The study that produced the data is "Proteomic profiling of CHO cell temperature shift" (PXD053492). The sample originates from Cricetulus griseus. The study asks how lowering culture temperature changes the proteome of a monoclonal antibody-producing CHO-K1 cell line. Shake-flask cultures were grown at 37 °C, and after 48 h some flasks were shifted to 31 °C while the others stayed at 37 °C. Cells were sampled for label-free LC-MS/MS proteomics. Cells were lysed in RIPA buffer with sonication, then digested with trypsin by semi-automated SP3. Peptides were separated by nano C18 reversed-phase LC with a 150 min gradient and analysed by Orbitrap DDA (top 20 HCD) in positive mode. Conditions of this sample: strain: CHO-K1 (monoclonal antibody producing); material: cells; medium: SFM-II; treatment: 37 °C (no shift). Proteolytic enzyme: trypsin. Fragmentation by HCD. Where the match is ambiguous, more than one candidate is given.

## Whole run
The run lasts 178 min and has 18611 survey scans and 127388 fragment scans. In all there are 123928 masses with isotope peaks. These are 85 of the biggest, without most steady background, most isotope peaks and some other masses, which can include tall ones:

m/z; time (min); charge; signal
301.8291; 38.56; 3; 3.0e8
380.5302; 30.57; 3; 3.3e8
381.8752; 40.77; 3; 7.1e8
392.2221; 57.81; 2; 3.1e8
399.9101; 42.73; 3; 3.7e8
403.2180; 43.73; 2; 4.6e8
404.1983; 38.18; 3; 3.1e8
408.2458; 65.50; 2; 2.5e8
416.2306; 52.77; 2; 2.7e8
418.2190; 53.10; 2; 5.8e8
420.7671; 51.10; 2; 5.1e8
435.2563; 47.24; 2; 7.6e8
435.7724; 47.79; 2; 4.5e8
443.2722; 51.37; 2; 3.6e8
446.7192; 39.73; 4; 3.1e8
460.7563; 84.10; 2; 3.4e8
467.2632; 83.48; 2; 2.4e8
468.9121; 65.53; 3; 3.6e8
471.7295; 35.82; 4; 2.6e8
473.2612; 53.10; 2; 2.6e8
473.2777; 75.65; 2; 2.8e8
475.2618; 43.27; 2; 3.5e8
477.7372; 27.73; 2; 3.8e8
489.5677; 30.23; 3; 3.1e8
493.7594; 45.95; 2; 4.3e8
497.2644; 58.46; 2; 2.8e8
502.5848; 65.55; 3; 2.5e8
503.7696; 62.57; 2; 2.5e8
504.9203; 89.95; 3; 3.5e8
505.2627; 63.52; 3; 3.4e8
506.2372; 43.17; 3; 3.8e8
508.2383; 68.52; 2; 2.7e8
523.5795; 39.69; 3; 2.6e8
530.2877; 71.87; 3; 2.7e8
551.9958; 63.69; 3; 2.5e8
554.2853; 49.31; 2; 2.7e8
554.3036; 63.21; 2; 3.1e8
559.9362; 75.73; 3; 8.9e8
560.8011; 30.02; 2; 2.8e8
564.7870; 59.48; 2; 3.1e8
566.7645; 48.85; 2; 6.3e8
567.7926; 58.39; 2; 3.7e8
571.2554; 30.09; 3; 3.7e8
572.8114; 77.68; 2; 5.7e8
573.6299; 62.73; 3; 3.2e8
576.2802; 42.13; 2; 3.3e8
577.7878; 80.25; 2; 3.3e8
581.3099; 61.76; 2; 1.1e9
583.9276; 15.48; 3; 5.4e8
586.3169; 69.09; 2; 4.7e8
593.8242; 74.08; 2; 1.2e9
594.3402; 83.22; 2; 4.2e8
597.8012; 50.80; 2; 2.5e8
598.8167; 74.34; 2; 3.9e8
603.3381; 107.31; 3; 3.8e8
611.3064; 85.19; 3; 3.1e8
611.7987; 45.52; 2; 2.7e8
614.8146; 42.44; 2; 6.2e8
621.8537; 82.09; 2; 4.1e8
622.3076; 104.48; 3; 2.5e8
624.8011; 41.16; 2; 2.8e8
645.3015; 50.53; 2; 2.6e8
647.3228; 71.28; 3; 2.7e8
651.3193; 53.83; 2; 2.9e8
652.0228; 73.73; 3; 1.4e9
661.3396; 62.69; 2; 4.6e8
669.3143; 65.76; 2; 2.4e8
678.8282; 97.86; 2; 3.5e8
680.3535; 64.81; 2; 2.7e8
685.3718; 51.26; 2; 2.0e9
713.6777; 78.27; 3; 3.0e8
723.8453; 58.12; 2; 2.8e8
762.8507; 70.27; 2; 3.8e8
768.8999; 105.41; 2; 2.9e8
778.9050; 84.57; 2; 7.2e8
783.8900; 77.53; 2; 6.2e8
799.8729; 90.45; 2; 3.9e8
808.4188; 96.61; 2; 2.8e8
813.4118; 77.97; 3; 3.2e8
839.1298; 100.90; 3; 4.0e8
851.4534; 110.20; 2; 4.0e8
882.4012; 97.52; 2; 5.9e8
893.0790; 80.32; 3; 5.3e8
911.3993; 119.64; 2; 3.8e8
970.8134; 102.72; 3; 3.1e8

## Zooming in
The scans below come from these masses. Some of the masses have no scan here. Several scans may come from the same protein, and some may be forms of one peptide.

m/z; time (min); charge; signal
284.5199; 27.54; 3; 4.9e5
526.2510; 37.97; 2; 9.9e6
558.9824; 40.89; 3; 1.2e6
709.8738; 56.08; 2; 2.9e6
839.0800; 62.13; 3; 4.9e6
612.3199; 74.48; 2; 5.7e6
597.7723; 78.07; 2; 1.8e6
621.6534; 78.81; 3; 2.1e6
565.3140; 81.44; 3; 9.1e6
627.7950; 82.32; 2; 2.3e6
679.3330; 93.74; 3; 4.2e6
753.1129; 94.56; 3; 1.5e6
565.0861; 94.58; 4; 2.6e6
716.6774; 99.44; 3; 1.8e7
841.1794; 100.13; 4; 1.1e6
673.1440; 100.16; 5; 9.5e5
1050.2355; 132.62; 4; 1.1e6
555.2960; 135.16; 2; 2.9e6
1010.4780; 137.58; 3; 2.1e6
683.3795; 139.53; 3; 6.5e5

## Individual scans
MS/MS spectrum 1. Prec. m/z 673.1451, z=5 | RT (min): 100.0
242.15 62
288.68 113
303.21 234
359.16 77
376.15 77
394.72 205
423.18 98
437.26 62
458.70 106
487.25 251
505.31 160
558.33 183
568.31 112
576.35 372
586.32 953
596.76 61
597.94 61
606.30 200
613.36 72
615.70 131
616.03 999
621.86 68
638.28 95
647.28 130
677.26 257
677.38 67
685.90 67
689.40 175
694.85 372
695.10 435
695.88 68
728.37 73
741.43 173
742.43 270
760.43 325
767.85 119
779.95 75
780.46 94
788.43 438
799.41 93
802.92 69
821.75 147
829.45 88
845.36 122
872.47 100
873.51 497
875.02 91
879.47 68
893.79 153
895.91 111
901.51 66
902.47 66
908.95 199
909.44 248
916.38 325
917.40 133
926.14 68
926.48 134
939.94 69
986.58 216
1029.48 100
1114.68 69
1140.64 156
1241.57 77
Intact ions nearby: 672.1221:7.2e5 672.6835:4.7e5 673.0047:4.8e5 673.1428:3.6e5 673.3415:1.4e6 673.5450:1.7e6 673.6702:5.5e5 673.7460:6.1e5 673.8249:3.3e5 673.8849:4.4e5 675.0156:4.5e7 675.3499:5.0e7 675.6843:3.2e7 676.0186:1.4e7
Top candidate: KSEAAVPPWVDSHDEETIQQQILALSADKR - 0.90
Protein: Synapse-associated protein 1 (Syap1, A0A8C2QJZ0)
Assignments: {"int. AAV": 242.15, "y2+": 303.21, "y8++": 437.26, "b5+": 487.25, "a6+": 558.33, "b6-H2O+": 568.31, "b6+": 586.32, "y11-NH3++": 613.36, "y11++": 621.86, "y12-NH3++": 677.38, "y12++": 685.90, "y6+": 689.40, "y13++": 742.43, "y7+": 760.43, "y21+++": 799.41, "y8+": 873.51, "y23+++": 893.79, "y24+++": 926.14, "b17++": 939.94, "y9+": 986.58, "y10+": 1114.68}

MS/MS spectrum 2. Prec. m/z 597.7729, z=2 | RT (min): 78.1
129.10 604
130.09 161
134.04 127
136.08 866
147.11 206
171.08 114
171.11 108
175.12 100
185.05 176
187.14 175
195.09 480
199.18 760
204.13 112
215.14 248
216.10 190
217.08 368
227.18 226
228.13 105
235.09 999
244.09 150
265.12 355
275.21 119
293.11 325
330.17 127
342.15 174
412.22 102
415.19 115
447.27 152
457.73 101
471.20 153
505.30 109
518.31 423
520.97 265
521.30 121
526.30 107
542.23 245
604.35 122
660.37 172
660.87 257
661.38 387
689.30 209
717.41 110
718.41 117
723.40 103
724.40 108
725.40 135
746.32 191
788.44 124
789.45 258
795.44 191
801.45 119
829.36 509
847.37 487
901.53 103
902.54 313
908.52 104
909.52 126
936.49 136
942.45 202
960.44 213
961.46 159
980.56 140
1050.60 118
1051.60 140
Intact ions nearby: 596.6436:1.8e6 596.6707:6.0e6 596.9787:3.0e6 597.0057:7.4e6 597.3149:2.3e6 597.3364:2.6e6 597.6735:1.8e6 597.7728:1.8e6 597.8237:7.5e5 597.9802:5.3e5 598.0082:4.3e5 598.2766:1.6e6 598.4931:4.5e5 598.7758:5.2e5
Top candidate: GHFEAFGTLTD - 0.99
Protein: Heterogeneous nuclear ribonucleoprotein A0 (A0A8C2LJU2)
Assignments: {"y1+": 134.04, "b2+": 195.09, "y2-H2O+": 217.08, "y2+": 235.09, "y3-H2O+": 330.17, "b3+": 342.15, "b8-H2O++": 415.19, "b4+": 471.20, "b5+": 542.23, "b6+": 689.30, "b7+": 746.32, "b8-H2O+": 829.36, "b8+": 847.37, "b9-H2O+": 942.45, "b9+": 960.44}

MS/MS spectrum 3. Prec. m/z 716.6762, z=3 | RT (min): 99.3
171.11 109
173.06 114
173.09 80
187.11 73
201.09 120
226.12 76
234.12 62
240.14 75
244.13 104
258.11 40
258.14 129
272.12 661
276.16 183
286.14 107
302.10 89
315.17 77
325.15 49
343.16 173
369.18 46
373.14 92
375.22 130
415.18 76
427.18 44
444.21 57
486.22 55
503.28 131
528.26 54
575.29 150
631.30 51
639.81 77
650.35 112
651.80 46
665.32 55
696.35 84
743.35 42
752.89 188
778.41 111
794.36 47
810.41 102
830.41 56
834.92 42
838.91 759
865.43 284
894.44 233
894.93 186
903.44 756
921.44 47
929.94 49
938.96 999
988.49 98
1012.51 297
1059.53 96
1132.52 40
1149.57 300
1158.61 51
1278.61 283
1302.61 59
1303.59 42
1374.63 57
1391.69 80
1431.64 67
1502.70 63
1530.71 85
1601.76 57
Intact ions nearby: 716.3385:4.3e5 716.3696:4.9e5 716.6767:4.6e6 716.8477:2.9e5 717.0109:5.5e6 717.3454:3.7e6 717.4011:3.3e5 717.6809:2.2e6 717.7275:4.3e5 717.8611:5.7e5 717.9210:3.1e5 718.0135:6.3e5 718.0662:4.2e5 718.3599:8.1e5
Top candidate: GDVAEGDLIEHFSQFGAVEK - 0.99
Protein: Heterogeneous nuclear ribonucleoprotein A0 (A0A8C2LJU2)
Assignments: {"int. VA": 171.11, "b2+": 173.06, "int. AE-CO": 173.09, "int. AE": 201.09, "a3+": 244.13, "y2-H2O+": 258.14, "b3+": 272.12, "y2+": 276.16, "int. DVA": 286.14, "int. EGD": 302.10, "a4+": 315.17, "b4-H2O+": 325.15, "b4+": 343.16, "int. AEGD": 373.14, "y3+": 375.22, "int. DVAE": 415.18, "y5+": 503.28, "y10++": 575.29, "y11-NH3++": 631.30, "y11++": 639.81, "y6+": 650.35, "y12++": 696.35, "y13++": 752.89, "y7+": 778.41, "y14++": 810.41, "y15-NH3++": 830.41, "y15++": 838.91, "y8+": 865.43, "y16-H2O++": 894.44, "y16-NH3++": 894.93, "y16++": 903.44, "y17-H2O++": 929.94, "y17++": 938.96, "y18++": 988.49, "y9+": 1012.51, "y10+": 1149.57, "y11+": 1278.61, "y12+": 1391.69}

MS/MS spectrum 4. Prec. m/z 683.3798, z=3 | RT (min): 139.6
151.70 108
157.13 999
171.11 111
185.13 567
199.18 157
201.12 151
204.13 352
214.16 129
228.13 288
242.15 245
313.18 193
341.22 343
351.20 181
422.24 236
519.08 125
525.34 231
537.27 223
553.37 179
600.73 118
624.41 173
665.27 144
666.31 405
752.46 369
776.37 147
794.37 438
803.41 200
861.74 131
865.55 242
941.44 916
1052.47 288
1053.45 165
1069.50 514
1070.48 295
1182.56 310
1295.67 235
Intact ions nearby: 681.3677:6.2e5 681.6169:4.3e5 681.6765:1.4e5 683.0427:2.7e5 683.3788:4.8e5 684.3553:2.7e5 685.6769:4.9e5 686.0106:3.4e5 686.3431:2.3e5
Top candidate: ALAGLVVQLLQFQEDAFGK selected as M+1 - 0.99
Protein: SWI/SNF complex subunit SMARCC1 isoform X2 (Smarcc1, A0A8C2LFA2)
Assignments: {"a2+": 157.13, "int. GL": 171.11, "b2+": 185.13, "y2+": 204.13, "int. QL-CO": 214.16, "int. VQ": 228.13, "int. QL": 242.15, "b4+": 313.18, "int. VQL": 341.22, "y3+": 351.20, "y4+": 422.24, "b6+": 525.34, "y5+": 537.27, "b7+": 624.41, "y6+": 666.31, "b8+": 752.46, "y7-H2O+": 776.37, "y7+": 794.37, "b9+": 865.55, "y8+": 941.44, "y9-NH3+": 1052.47, "y9+": 1069.50, "y10+": 1182.56, "y11+": 1295.67}

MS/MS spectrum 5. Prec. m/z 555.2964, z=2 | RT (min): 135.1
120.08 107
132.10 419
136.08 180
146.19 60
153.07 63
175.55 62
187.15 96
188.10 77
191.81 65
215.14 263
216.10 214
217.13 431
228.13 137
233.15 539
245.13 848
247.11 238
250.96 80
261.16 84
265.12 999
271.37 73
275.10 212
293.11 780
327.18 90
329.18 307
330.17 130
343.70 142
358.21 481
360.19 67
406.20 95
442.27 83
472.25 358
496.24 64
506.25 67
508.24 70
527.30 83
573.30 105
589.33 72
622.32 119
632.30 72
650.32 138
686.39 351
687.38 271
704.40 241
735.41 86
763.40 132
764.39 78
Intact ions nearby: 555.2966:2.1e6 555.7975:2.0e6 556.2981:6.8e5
Top candidate: unknown

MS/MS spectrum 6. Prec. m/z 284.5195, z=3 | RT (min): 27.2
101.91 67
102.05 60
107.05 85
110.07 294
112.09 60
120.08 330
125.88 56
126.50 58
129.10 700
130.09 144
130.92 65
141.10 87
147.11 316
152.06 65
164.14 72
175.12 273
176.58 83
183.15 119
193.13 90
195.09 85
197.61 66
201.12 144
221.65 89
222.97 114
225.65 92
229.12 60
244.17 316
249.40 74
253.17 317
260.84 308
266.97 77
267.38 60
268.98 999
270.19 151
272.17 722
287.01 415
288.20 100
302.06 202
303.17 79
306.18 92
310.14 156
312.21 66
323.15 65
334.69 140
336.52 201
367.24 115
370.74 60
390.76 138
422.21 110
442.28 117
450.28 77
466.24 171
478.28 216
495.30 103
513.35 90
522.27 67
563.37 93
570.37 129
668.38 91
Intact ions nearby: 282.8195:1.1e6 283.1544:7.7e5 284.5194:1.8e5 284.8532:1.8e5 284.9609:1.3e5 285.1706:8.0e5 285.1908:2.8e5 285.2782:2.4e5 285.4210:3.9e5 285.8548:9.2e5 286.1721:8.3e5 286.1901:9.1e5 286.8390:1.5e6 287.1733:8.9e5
Top candidate: APLKGPLR - 0.90; or QLPRLPK - 0.05
Protein: Protein MAK16 homolog (Mak16, G3H056)
Assignments (first sequence): {"imm R-NH3": 112.09, "a2+": 141.10, "y1+": 175.12, "y3++": 193.13, "y7+++": 260.84, "y2-H2O+": 270.19, "y2+": 288.20, "y3-H2O+": 367.24, "y7++": 390.76, "y4+": 442.28, "y5+": 570.37}

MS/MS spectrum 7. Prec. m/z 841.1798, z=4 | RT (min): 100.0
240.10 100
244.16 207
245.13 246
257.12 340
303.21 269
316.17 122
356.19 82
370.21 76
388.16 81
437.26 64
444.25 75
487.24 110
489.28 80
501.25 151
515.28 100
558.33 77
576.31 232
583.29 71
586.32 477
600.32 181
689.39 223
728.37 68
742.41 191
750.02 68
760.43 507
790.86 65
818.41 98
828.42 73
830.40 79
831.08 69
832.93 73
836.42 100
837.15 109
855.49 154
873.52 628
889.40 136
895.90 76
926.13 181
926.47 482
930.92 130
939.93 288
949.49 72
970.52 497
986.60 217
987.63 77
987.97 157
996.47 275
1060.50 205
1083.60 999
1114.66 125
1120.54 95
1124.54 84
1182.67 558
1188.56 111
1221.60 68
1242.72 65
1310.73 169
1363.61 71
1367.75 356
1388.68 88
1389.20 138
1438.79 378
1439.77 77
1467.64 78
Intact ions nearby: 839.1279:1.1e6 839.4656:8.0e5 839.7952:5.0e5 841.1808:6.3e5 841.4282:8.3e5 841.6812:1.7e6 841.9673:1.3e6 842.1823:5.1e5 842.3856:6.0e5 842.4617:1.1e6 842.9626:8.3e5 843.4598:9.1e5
The same neutral mass as scan 1, at another charge and at about the same time. Shared peaks include scan 1's y2+, y6+, y7+, y8+, y8++, y9+, y10+ and y24+++.
Top candidate: KSEAAVPPWVDSHDEETIQQQILALSADKR - 0.90
Protein: Synapse-associated protein 1 (Syap1, A0A8C2QJZ0)
Assignments: {"int. QQ": 257.12, "y2+": 303.21, "int. IQQ": 370.21, "y8++": 437.26, "y4+": 489.28, "a6+": 558.33, "y5+": 576.31, "b6+": 586.32, "y6+": 689.39, "y7-H2O+": 742.41, "b20+++": 750.02, "y7+": 760.43, "b22+++": 830.40, "y8+": 873.52, "b16++": 889.40, "y24+++": 926.13, "y24+++ isotope": 926.47, "b17-H2O++": 930.92, "b17++": 939.93, "b9-NH3+": 949.49, "y17-H2O++": 970.52, "y9+": 986.60, "b18-NH3++": 987.97, "b18++": 996.47, "b19++": 1060.50, "y10+": 1114.66, "b20++": 1124.54, "b21++": 1188.56, "y11+": 1242.72, "y24++": 1388.68}
Likely co-fragmented peptide: MIAGQVLDINLAAEPK (2+), giving y2+ 244.16, b2+ 245.13, b3+ 316.17, y4+ 444.25, b5+ 501.25, y5+ 515.28, b6+ 600.32, b8+ 828.42, y8+ 855.49, y10+ 1083.60, y11+ 1182.67, y12+ 1310.73, y13+ 1367.75, y14+ 1438.79

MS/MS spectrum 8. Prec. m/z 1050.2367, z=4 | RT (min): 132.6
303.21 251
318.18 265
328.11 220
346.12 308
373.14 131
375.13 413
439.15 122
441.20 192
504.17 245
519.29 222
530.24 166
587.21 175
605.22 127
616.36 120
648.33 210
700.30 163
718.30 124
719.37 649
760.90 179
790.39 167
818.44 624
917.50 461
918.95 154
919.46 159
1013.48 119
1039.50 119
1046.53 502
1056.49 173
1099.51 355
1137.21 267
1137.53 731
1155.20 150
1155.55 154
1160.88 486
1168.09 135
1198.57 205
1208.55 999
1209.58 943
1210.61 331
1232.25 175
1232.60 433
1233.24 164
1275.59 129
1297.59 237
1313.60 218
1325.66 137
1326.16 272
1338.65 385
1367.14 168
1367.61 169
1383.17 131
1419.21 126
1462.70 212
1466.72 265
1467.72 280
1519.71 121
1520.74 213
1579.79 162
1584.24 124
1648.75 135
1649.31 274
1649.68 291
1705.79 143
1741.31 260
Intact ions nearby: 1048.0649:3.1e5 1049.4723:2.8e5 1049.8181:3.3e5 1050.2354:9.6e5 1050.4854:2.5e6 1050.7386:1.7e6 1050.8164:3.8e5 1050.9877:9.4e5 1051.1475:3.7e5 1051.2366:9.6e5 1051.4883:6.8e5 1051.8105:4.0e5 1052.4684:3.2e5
Top candidate: MQDETIALEEDSADWEKELQQELQEYEVVAESEKR - 0.99
Protein: Synapse-associated protein 1 (Syap1, A0A8C2QJZ0)
Assignments: {"y2+": 303.21, "int. DET-H2O": 328.11, "int. DET": 346.12, "int. QDE": 373.14, "b3+": 375.13, "b4+": 504.17, "y4+": 519.29, "b5-H2O+": 587.21, "b5+": 605.22, "y5+": 648.33, "b6-H2O+": 700.30, "b6+": 718.30, "y6+": 719.37, "y13++": 790.39, "y7+": 818.44, "y8+": 917.50, "y15++": 918.95, "y25+++": 1013.48, "y17++": 1039.50, "y9+": 1046.53, "y26+++": 1056.49, "y27+++": 1099.51, "y28+++": 1137.21, "y28+++ isotope": 1137.53, "y29+++": 1160.88, "y19++": 1168.09, "y30+++": 1198.57, "y31+++": 1232.25, "y20++": 1232.60, "y33+++": 1313.60, "y21++": 1325.66, "y21++ isotope": 1326.16, "y11+": 1338.65, "y22++": 1383.17, "y12+": 1466.72, "y12+ isotope": 1467.72, "y25++": 1519.71, "y13+": 1579.79, "y26++": 1584.24, "y27++": 1648.75}

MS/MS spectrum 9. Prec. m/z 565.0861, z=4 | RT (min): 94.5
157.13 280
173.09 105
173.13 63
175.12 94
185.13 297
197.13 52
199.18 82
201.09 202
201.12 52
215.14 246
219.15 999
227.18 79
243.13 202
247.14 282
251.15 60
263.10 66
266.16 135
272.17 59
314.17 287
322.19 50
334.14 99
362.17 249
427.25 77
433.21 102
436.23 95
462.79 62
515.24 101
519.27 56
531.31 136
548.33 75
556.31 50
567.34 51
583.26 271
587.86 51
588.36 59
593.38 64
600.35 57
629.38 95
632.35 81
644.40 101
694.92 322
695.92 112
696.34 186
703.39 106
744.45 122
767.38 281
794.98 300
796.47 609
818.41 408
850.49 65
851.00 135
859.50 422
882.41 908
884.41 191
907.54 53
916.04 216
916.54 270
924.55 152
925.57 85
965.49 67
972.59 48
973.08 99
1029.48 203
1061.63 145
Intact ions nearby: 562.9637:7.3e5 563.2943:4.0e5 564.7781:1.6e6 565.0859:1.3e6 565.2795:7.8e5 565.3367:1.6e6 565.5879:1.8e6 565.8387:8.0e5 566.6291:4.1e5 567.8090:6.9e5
Top candidate: IAELLETVTLIHKPVSLQPR - 0.99
Protein: Ubiquitin carboxyl-terminal hydrolase (Usp10, A0A9J7JLI9)
Assignments: {"a2+": 157.13, "y1+": 175.12, "b2+": 185.13, "y2+": 272.17, "b3+": 314.17, "b4+": 427.25, "y8++": 462.79, "y9++": 531.31, "y10++": 587.86, "y10++ isotope": 588.36, "y5+": 600.35, "y11++": 644.40, "y12++": 694.92, "y13++": 744.45, "y14++": 794.98, "y7+": 796.47, "y15-H2O++": 850.49, "y15++": 859.50, "y8-NH3+": 907.54, "y16++": 916.04, "y16++ isotope": 916.54, "y8+": 924.55, "y17++": 972.59, "y9+": 1061.63}
Likely co-fragmented peptide: VFDAIM[Oxidation]NFR (2+), giving b2+ 247.14, y2+ 322.19, b3+ 362.17, b4+ 433.21, y3+ 436.23, y4+ 583.26, y6+ 767.38, y7+ 882.41, y8+ 1029.48

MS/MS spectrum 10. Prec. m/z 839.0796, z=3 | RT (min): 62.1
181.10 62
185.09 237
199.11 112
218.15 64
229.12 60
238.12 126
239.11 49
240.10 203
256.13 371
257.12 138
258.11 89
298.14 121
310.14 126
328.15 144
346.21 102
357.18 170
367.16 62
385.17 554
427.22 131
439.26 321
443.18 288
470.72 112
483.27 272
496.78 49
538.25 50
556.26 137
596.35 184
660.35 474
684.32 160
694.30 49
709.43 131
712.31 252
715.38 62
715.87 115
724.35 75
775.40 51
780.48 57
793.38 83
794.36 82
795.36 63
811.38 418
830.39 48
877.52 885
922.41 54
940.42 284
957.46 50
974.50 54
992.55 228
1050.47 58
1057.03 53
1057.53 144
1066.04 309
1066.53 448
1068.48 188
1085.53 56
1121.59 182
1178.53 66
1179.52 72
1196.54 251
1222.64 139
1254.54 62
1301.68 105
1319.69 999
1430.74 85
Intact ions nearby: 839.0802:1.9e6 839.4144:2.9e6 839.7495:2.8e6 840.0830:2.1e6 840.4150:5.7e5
Top candidate: SPAEPTEVEQQPTEDPALLHQAK - 0.90; or PSAEPTEVEQQPTEDPALLHQAK - 0.10
Protein: Synapse-associated protein 1 (Syap1, A0A8C2QJZ0)
Assignments (first sequence): {"int. PT-H2O": 181.10, "b2+": 185.09, "int. PT": 199.11, "y2+": 218.15, "int. EV": 229.12, "b3-H2O+": 238.12, "int. EQ-H2O": 240.10, "b3+": 256.13, "int. QQ": 257.12, "int. EQ": 258.11, "int. PAE": 298.14, "int. EPT-H2O": 310.14, "int. EPT": 328.15, "y3+": 346.21, "a4+": 357.18, "b4-H2O+": 367.16, "b4+": 385.17, "int. PTEV": 427.22, "y8++": 439.26, "int. PTED": 443.18, "y4+": 483.27, "y9++": 496.78, "int. PTEVE": 556.26, "y5+": 596.35, "y12++": 660.35, "a7+": 684.32, "b7-H2O+": 694.30, "y6+": 709.43, "b7+": 712.31, "y13-H2O++": 715.38, "y13-NH3++": 715.87, "b8-H2O+": 793.38, "b8+": 811.38, "y8+": 877.52, "b9-H2O+": 922.41, "b9+": 940.42, "y9+": 992.55, "b10-H2O+": 1050.47, "y19-H2O++": 1057.03, "y19-NH3++": 1057.53, "y19++": 1066.04, "b10+": 1068.48, "b20++": 1085.53, "y10+": 1121.59, "b11-H2O+": 1178.53, "b11-NH3+": 1179.52, "b11+": 1196.54, "y11+": 1222.64, "y12-H2O+": 1301.68, "y12+": 1319.69}

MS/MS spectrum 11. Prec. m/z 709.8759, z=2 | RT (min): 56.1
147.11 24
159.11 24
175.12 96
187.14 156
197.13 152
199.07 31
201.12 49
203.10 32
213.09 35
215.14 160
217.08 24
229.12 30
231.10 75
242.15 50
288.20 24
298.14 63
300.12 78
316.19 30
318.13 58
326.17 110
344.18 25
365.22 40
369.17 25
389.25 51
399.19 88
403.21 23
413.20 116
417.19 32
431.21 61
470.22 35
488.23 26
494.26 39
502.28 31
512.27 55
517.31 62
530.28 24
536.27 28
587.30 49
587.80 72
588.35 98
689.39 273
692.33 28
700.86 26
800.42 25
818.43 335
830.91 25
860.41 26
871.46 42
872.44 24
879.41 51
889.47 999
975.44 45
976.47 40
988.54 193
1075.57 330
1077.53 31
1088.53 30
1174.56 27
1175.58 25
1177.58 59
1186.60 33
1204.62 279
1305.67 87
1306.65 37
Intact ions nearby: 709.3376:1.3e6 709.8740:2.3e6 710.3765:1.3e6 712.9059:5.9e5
Top candidate: ITESVAETAQTIR - 0.99
Protein: Synapse-associated protein 1 (Syap1, A0A8C2QJZ0)
Assignments: {"y1+": 175.12, "a2+": 187.14, "b2-H2O+": 197.13, "int. ES-H2O": 199.07, "int. TE-CO": 203.10, "int. TE-H2O": 213.09, "b2+": 215.14, "int. ES": 217.08, "int. TE": 231.10, "y2+": 288.20, "int. TES-H2O": 300.12, "a3+": 316.19, "int. TES": 318.13, "b3-H2O+": 326.17, "b3+": 344.18, "y3+": 389.25, "b4-H2O+": 413.20, "int. TESV": 417.19, "b4+": 431.21, "b5-H2O+": 512.27, "y4+": 517.31, "b5+": 530.28, "y5+": 588.35, "y6+": 689.39, "y7-H2O+": 800.42, "y7+": 818.43, "y8-H2O+": 871.46, "y8-NH3+": 872.44, "y8+": 889.47, "y9+": 988.54, "y10+": 1075.57, "y11-H2O+": 1186.60, "y11+": 1204.62, "y12+": 1305.67}

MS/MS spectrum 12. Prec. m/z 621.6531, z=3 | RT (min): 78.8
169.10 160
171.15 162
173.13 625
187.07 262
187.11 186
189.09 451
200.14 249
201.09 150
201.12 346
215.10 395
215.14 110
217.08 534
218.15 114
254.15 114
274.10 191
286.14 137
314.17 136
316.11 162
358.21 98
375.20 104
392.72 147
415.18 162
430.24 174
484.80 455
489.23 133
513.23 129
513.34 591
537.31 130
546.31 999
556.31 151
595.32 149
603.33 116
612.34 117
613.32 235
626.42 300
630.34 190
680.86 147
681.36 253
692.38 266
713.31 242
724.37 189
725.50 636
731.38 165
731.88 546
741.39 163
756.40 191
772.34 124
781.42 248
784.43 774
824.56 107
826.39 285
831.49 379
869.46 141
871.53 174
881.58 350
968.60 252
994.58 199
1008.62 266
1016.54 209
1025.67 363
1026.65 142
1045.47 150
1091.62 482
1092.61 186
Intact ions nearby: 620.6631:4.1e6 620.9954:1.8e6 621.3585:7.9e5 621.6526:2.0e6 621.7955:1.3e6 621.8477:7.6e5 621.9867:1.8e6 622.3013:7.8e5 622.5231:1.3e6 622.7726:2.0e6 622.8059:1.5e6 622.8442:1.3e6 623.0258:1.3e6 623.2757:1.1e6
Top candidate: VDAEIEDPPIPEKPWK - 0.90
Protein: SWI/SNF complex subunit SMARCC1 isoform X2 (Smarcc1, A0A8C2LFA2)
Assignments: {"a2+": 187.11, "b2+": 215.10, "b3+": 286.14, "int. AEI": 314.17, "int. DAE": 316.11, "y6++": 392.72, "b4+": 415.18, "y3+": 430.24, "y9-H2O++": 537.31, "y9++": 546.31, "y10-NH3++": 595.32, "b7+": 772.34, "y6+": 784.43, "y8+": 994.58, "y9+": 1091.62}

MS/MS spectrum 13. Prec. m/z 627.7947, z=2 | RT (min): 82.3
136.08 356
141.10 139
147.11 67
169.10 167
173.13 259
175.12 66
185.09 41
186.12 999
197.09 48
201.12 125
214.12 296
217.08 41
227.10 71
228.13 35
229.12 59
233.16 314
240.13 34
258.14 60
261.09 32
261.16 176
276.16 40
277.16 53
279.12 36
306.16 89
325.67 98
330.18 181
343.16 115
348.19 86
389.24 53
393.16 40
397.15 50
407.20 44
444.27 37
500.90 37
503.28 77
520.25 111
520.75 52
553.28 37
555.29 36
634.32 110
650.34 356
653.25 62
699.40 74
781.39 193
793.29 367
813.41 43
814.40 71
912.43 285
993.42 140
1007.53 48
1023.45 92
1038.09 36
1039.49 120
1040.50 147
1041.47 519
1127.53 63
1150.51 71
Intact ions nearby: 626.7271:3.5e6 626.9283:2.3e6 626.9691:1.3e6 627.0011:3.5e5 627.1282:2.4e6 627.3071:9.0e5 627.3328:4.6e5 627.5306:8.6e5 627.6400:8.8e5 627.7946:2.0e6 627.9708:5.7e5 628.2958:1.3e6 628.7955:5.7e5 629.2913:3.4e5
Top candidate: NVEMFMNIEK - 0.99
Protein: SWI/SNF complex subunit SMARCC1 isoform X2 (Smarcc1, A0A8C2LFA2)
Assignments: {"y1+": 147.11, "a2+": 186.12, "b2-NH3+": 197.09, "b2+": 214.12, "y2-H2O+": 258.14, "y2+": 276.16, "b3+": 343.16, "y3+": 389.24, "int. FMN": 393.16, "y4+": 503.28, "y5+": 634.32, "y6+": 781.39, "y7+": 912.43, "y8-H2O+": 1023.45, "y8+": 1041.47}

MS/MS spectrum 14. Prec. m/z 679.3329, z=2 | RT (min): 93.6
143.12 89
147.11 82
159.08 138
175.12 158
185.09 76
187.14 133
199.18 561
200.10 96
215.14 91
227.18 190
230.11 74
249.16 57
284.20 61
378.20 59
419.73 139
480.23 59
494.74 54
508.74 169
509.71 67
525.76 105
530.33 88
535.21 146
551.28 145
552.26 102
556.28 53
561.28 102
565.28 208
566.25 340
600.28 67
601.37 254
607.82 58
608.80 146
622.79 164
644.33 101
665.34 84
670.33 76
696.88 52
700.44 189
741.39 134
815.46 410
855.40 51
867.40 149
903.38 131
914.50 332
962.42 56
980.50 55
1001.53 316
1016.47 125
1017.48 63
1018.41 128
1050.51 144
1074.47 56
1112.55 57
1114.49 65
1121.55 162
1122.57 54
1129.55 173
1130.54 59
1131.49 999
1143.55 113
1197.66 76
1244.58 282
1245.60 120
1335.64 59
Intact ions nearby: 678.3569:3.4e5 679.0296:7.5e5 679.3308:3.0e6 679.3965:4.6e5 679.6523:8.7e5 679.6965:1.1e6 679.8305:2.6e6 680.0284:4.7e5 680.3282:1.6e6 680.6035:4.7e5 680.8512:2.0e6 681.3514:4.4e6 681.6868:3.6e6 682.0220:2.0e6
Top candidate: no peptide assigned

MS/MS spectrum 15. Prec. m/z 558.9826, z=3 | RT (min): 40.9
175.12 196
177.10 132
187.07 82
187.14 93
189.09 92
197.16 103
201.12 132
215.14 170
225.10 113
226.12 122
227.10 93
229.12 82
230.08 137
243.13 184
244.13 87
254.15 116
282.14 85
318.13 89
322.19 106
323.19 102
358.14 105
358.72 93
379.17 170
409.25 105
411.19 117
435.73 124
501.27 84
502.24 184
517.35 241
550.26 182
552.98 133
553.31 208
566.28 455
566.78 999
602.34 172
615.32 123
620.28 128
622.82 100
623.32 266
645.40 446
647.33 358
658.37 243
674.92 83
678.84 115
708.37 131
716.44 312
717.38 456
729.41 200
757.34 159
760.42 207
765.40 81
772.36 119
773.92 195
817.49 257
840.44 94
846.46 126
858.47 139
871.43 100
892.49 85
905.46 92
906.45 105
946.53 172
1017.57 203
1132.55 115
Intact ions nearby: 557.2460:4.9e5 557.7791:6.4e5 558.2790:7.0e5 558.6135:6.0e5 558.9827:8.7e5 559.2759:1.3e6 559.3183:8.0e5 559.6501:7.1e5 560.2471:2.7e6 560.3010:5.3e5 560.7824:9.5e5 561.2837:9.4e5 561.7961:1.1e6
Top candidate: KITESVAETAQTIRK - 0.99
Protein: Synapse-associated protein 1 (Syap1, A0A8C2QJZ0)
Assignments: {"int. TES": 318.13, "y6++": 358.72, "y7++": 409.25, "y4+": 517.35, "parent-H2O+++": 552.98, "parent-NH3+++": 553.31, "y11++": 602.34, "y5+": 645.40, "b6+": 658.37, "y13-H2O++": 708.37, "y6+": 716.44, "y13++": 717.38, "b7+": 729.41, "y14-NH3++": 765.40, "y14++": 773.92, "y7+": 817.49, "b8-H2O+": 840.44, "b8+": 858.47, "y8+": 946.53, "y9+": 1017.57}

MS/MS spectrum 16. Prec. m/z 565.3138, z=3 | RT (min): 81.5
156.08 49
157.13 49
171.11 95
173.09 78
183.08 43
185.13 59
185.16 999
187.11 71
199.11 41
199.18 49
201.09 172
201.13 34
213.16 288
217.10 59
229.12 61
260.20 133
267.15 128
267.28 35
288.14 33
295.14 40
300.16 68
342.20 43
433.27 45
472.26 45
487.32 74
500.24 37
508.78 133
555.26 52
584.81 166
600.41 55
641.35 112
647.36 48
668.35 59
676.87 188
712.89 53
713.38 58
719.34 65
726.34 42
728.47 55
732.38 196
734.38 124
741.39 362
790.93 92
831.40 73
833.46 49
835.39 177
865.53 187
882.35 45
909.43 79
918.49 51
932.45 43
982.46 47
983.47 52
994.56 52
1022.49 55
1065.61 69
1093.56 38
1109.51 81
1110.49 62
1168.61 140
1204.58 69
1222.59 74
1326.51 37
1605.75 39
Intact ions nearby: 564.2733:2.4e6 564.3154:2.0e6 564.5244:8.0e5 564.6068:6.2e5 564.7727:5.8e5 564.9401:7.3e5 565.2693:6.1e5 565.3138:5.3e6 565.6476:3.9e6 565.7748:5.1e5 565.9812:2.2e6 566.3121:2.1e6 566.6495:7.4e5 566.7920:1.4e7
Top candidate: LVEALCAEHQINLIK - 0.99
Protein: 40S ribosomal protein S12 (Rps12, A0A061IHI0)
Assignments: {"int. EA-CO": 173.09, "int. EA-H2O": 183.08, "a2+": 185.16, "int. EA": 201.09, "int. VE-CO": 201.13, "b2+": 213.16, "int. LC": 217.10, "int. VE": 229.12, "y2+": 260.20, "int. ALC": 288.14, "int. VEA": 300.16, "b3+": 342.20, "y7++": 433.27, "y4+": 487.32, "y10++": 584.81, "y5+": 600.41, "y11++": 641.35, "y12++": 676.87, "y6+": 728.47, "y13-H2O++": 732.38, "y13++": 741.39, "y14++": 790.93, "y7+": 865.53, "y8+": 994.56, "y9+": 1065.61, "y10+": 1168.61}

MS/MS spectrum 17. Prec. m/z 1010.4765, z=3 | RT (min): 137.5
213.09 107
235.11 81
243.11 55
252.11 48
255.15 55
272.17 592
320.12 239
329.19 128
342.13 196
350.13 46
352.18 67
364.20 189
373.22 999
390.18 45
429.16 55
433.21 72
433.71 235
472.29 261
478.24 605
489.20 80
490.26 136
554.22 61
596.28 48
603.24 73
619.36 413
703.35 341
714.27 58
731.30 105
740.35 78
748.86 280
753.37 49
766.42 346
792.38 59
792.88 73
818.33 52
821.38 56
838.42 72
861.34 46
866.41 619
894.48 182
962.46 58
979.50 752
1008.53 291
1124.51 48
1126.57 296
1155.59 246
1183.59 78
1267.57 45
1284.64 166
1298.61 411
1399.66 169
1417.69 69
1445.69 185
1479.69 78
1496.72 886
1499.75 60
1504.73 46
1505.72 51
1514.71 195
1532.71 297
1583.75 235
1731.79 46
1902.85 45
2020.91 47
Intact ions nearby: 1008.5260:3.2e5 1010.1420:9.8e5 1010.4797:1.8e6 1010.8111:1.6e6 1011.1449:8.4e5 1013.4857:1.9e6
Top candidate: [Carbamyl]-ALHNPQYIFGDFSPDEFNQFFVTPR - 0.65
Protein: Ubiquitin carboxyl-terminal hydrolase (Usp10, A0A9J7JLI9), if the peptide is right
Assignments: {"int. PD": 213.09, "int. FS": 235.11, "int. NQ": 243.11, "int. HN": 252.11, "y2-NH3+": 255.15, "y2+": 272.17, "int. FGD": 320.12, "int. PDE": 342.13, "int. DFS": 350.13, "y3+": 373.22, "int. FNQ": 390.18, "int. SPDE": 429.16, "int. IFGD": 433.21, "y4+": 472.29, "int. PDEF": 489.20, "int. PDEFN": 603.24, "y5+": 619.36, "int. PDEFNQ": 731.30, "y12-NH3++": 740.35, "y12++": 748.86, "y6+": 766.42, "y13++": 792.38, "y13++ isotope": 792.88, "y7+": 894.48, "y8+": 1008.53, "y9+": 1155.59, "y10+": 1284.64, "y11+": 1399.66, "y12-NH3+": 1479.69, "y12+": 1496.72, "y13+": 1583.75, "y16+": 1902.85}

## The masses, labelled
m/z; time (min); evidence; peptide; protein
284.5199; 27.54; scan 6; APLKGPLR; Mak16
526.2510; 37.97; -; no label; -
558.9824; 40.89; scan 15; KITESVAETAQTIRK; Syap1
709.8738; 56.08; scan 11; ITESVAETAQTIR; Syap1
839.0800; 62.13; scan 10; SPAEPTEVEQQPTEDPALLHQAK; Syap1
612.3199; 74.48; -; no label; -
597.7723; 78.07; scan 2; GHFEAFGTLTD; Heterogeneous nuclear ribonucleoprotein A0 (A0A8C2LJU2)
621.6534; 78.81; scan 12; VDAEIEDPPIPEKPWK; Smarcc1
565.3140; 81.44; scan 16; LVEALCAEHQINLIK; Rps12
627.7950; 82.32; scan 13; NVEMFMNIEK; Smarcc1
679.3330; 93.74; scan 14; no label; -
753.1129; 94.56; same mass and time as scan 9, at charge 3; IAELLETVTLIHKPVSLQPR; Usp10
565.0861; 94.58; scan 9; IAELLETVTLIHKPVSLQPR; Usp10
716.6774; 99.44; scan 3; GDVAEGDLIEHFSQFGAVEK; Heterogeneous nuclear ribonucleoprotein A0 (A0A8C2LJU2)
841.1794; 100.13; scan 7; KSEAAVPPWVDSHDEETIQQQILALSADKR; Syap1
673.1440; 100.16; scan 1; KSEAAVPPWVDSHDEETIQQQILALSADKR; Syap1
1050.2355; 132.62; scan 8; MQDETIALEEDSADWEKELQQELQEYEVVAESEKR; Syap1
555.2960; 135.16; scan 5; no label; -
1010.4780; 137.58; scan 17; [Carbamyl]-ALHNPQYIFGDFSPDEFNQFFVTPR (uncertain); Usp10, if the peptide is right
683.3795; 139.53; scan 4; ALAGLVVQLLQFQEDAFGK selected as M+1; Smarcc1

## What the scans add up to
- Scans 1, 7, 8, 10, 11 and 15: 5 peptides of Synapse-associated protein 1 (Syap1, A0A8C2QJZ0). These scans cover residues 42-64, 80-94, 128-157 and 310-344 of its 360 residues.
- Scans 2 and 3: 2 peptides of Heterogeneous nuclear ribonucleoprotein A0 (A0A8C2LJU2). These scans cover residues 25-35 and 107-126 of its 304 residues.
- Scans 4, 12 and 13: 3 peptides of SWI/SNF complex subunit SMARCC1 isoform X2 (Smarcc1, A0A8C2LFA2). These scans cover residues 75-93, 147-156 and 248-263 of its 1109 residues.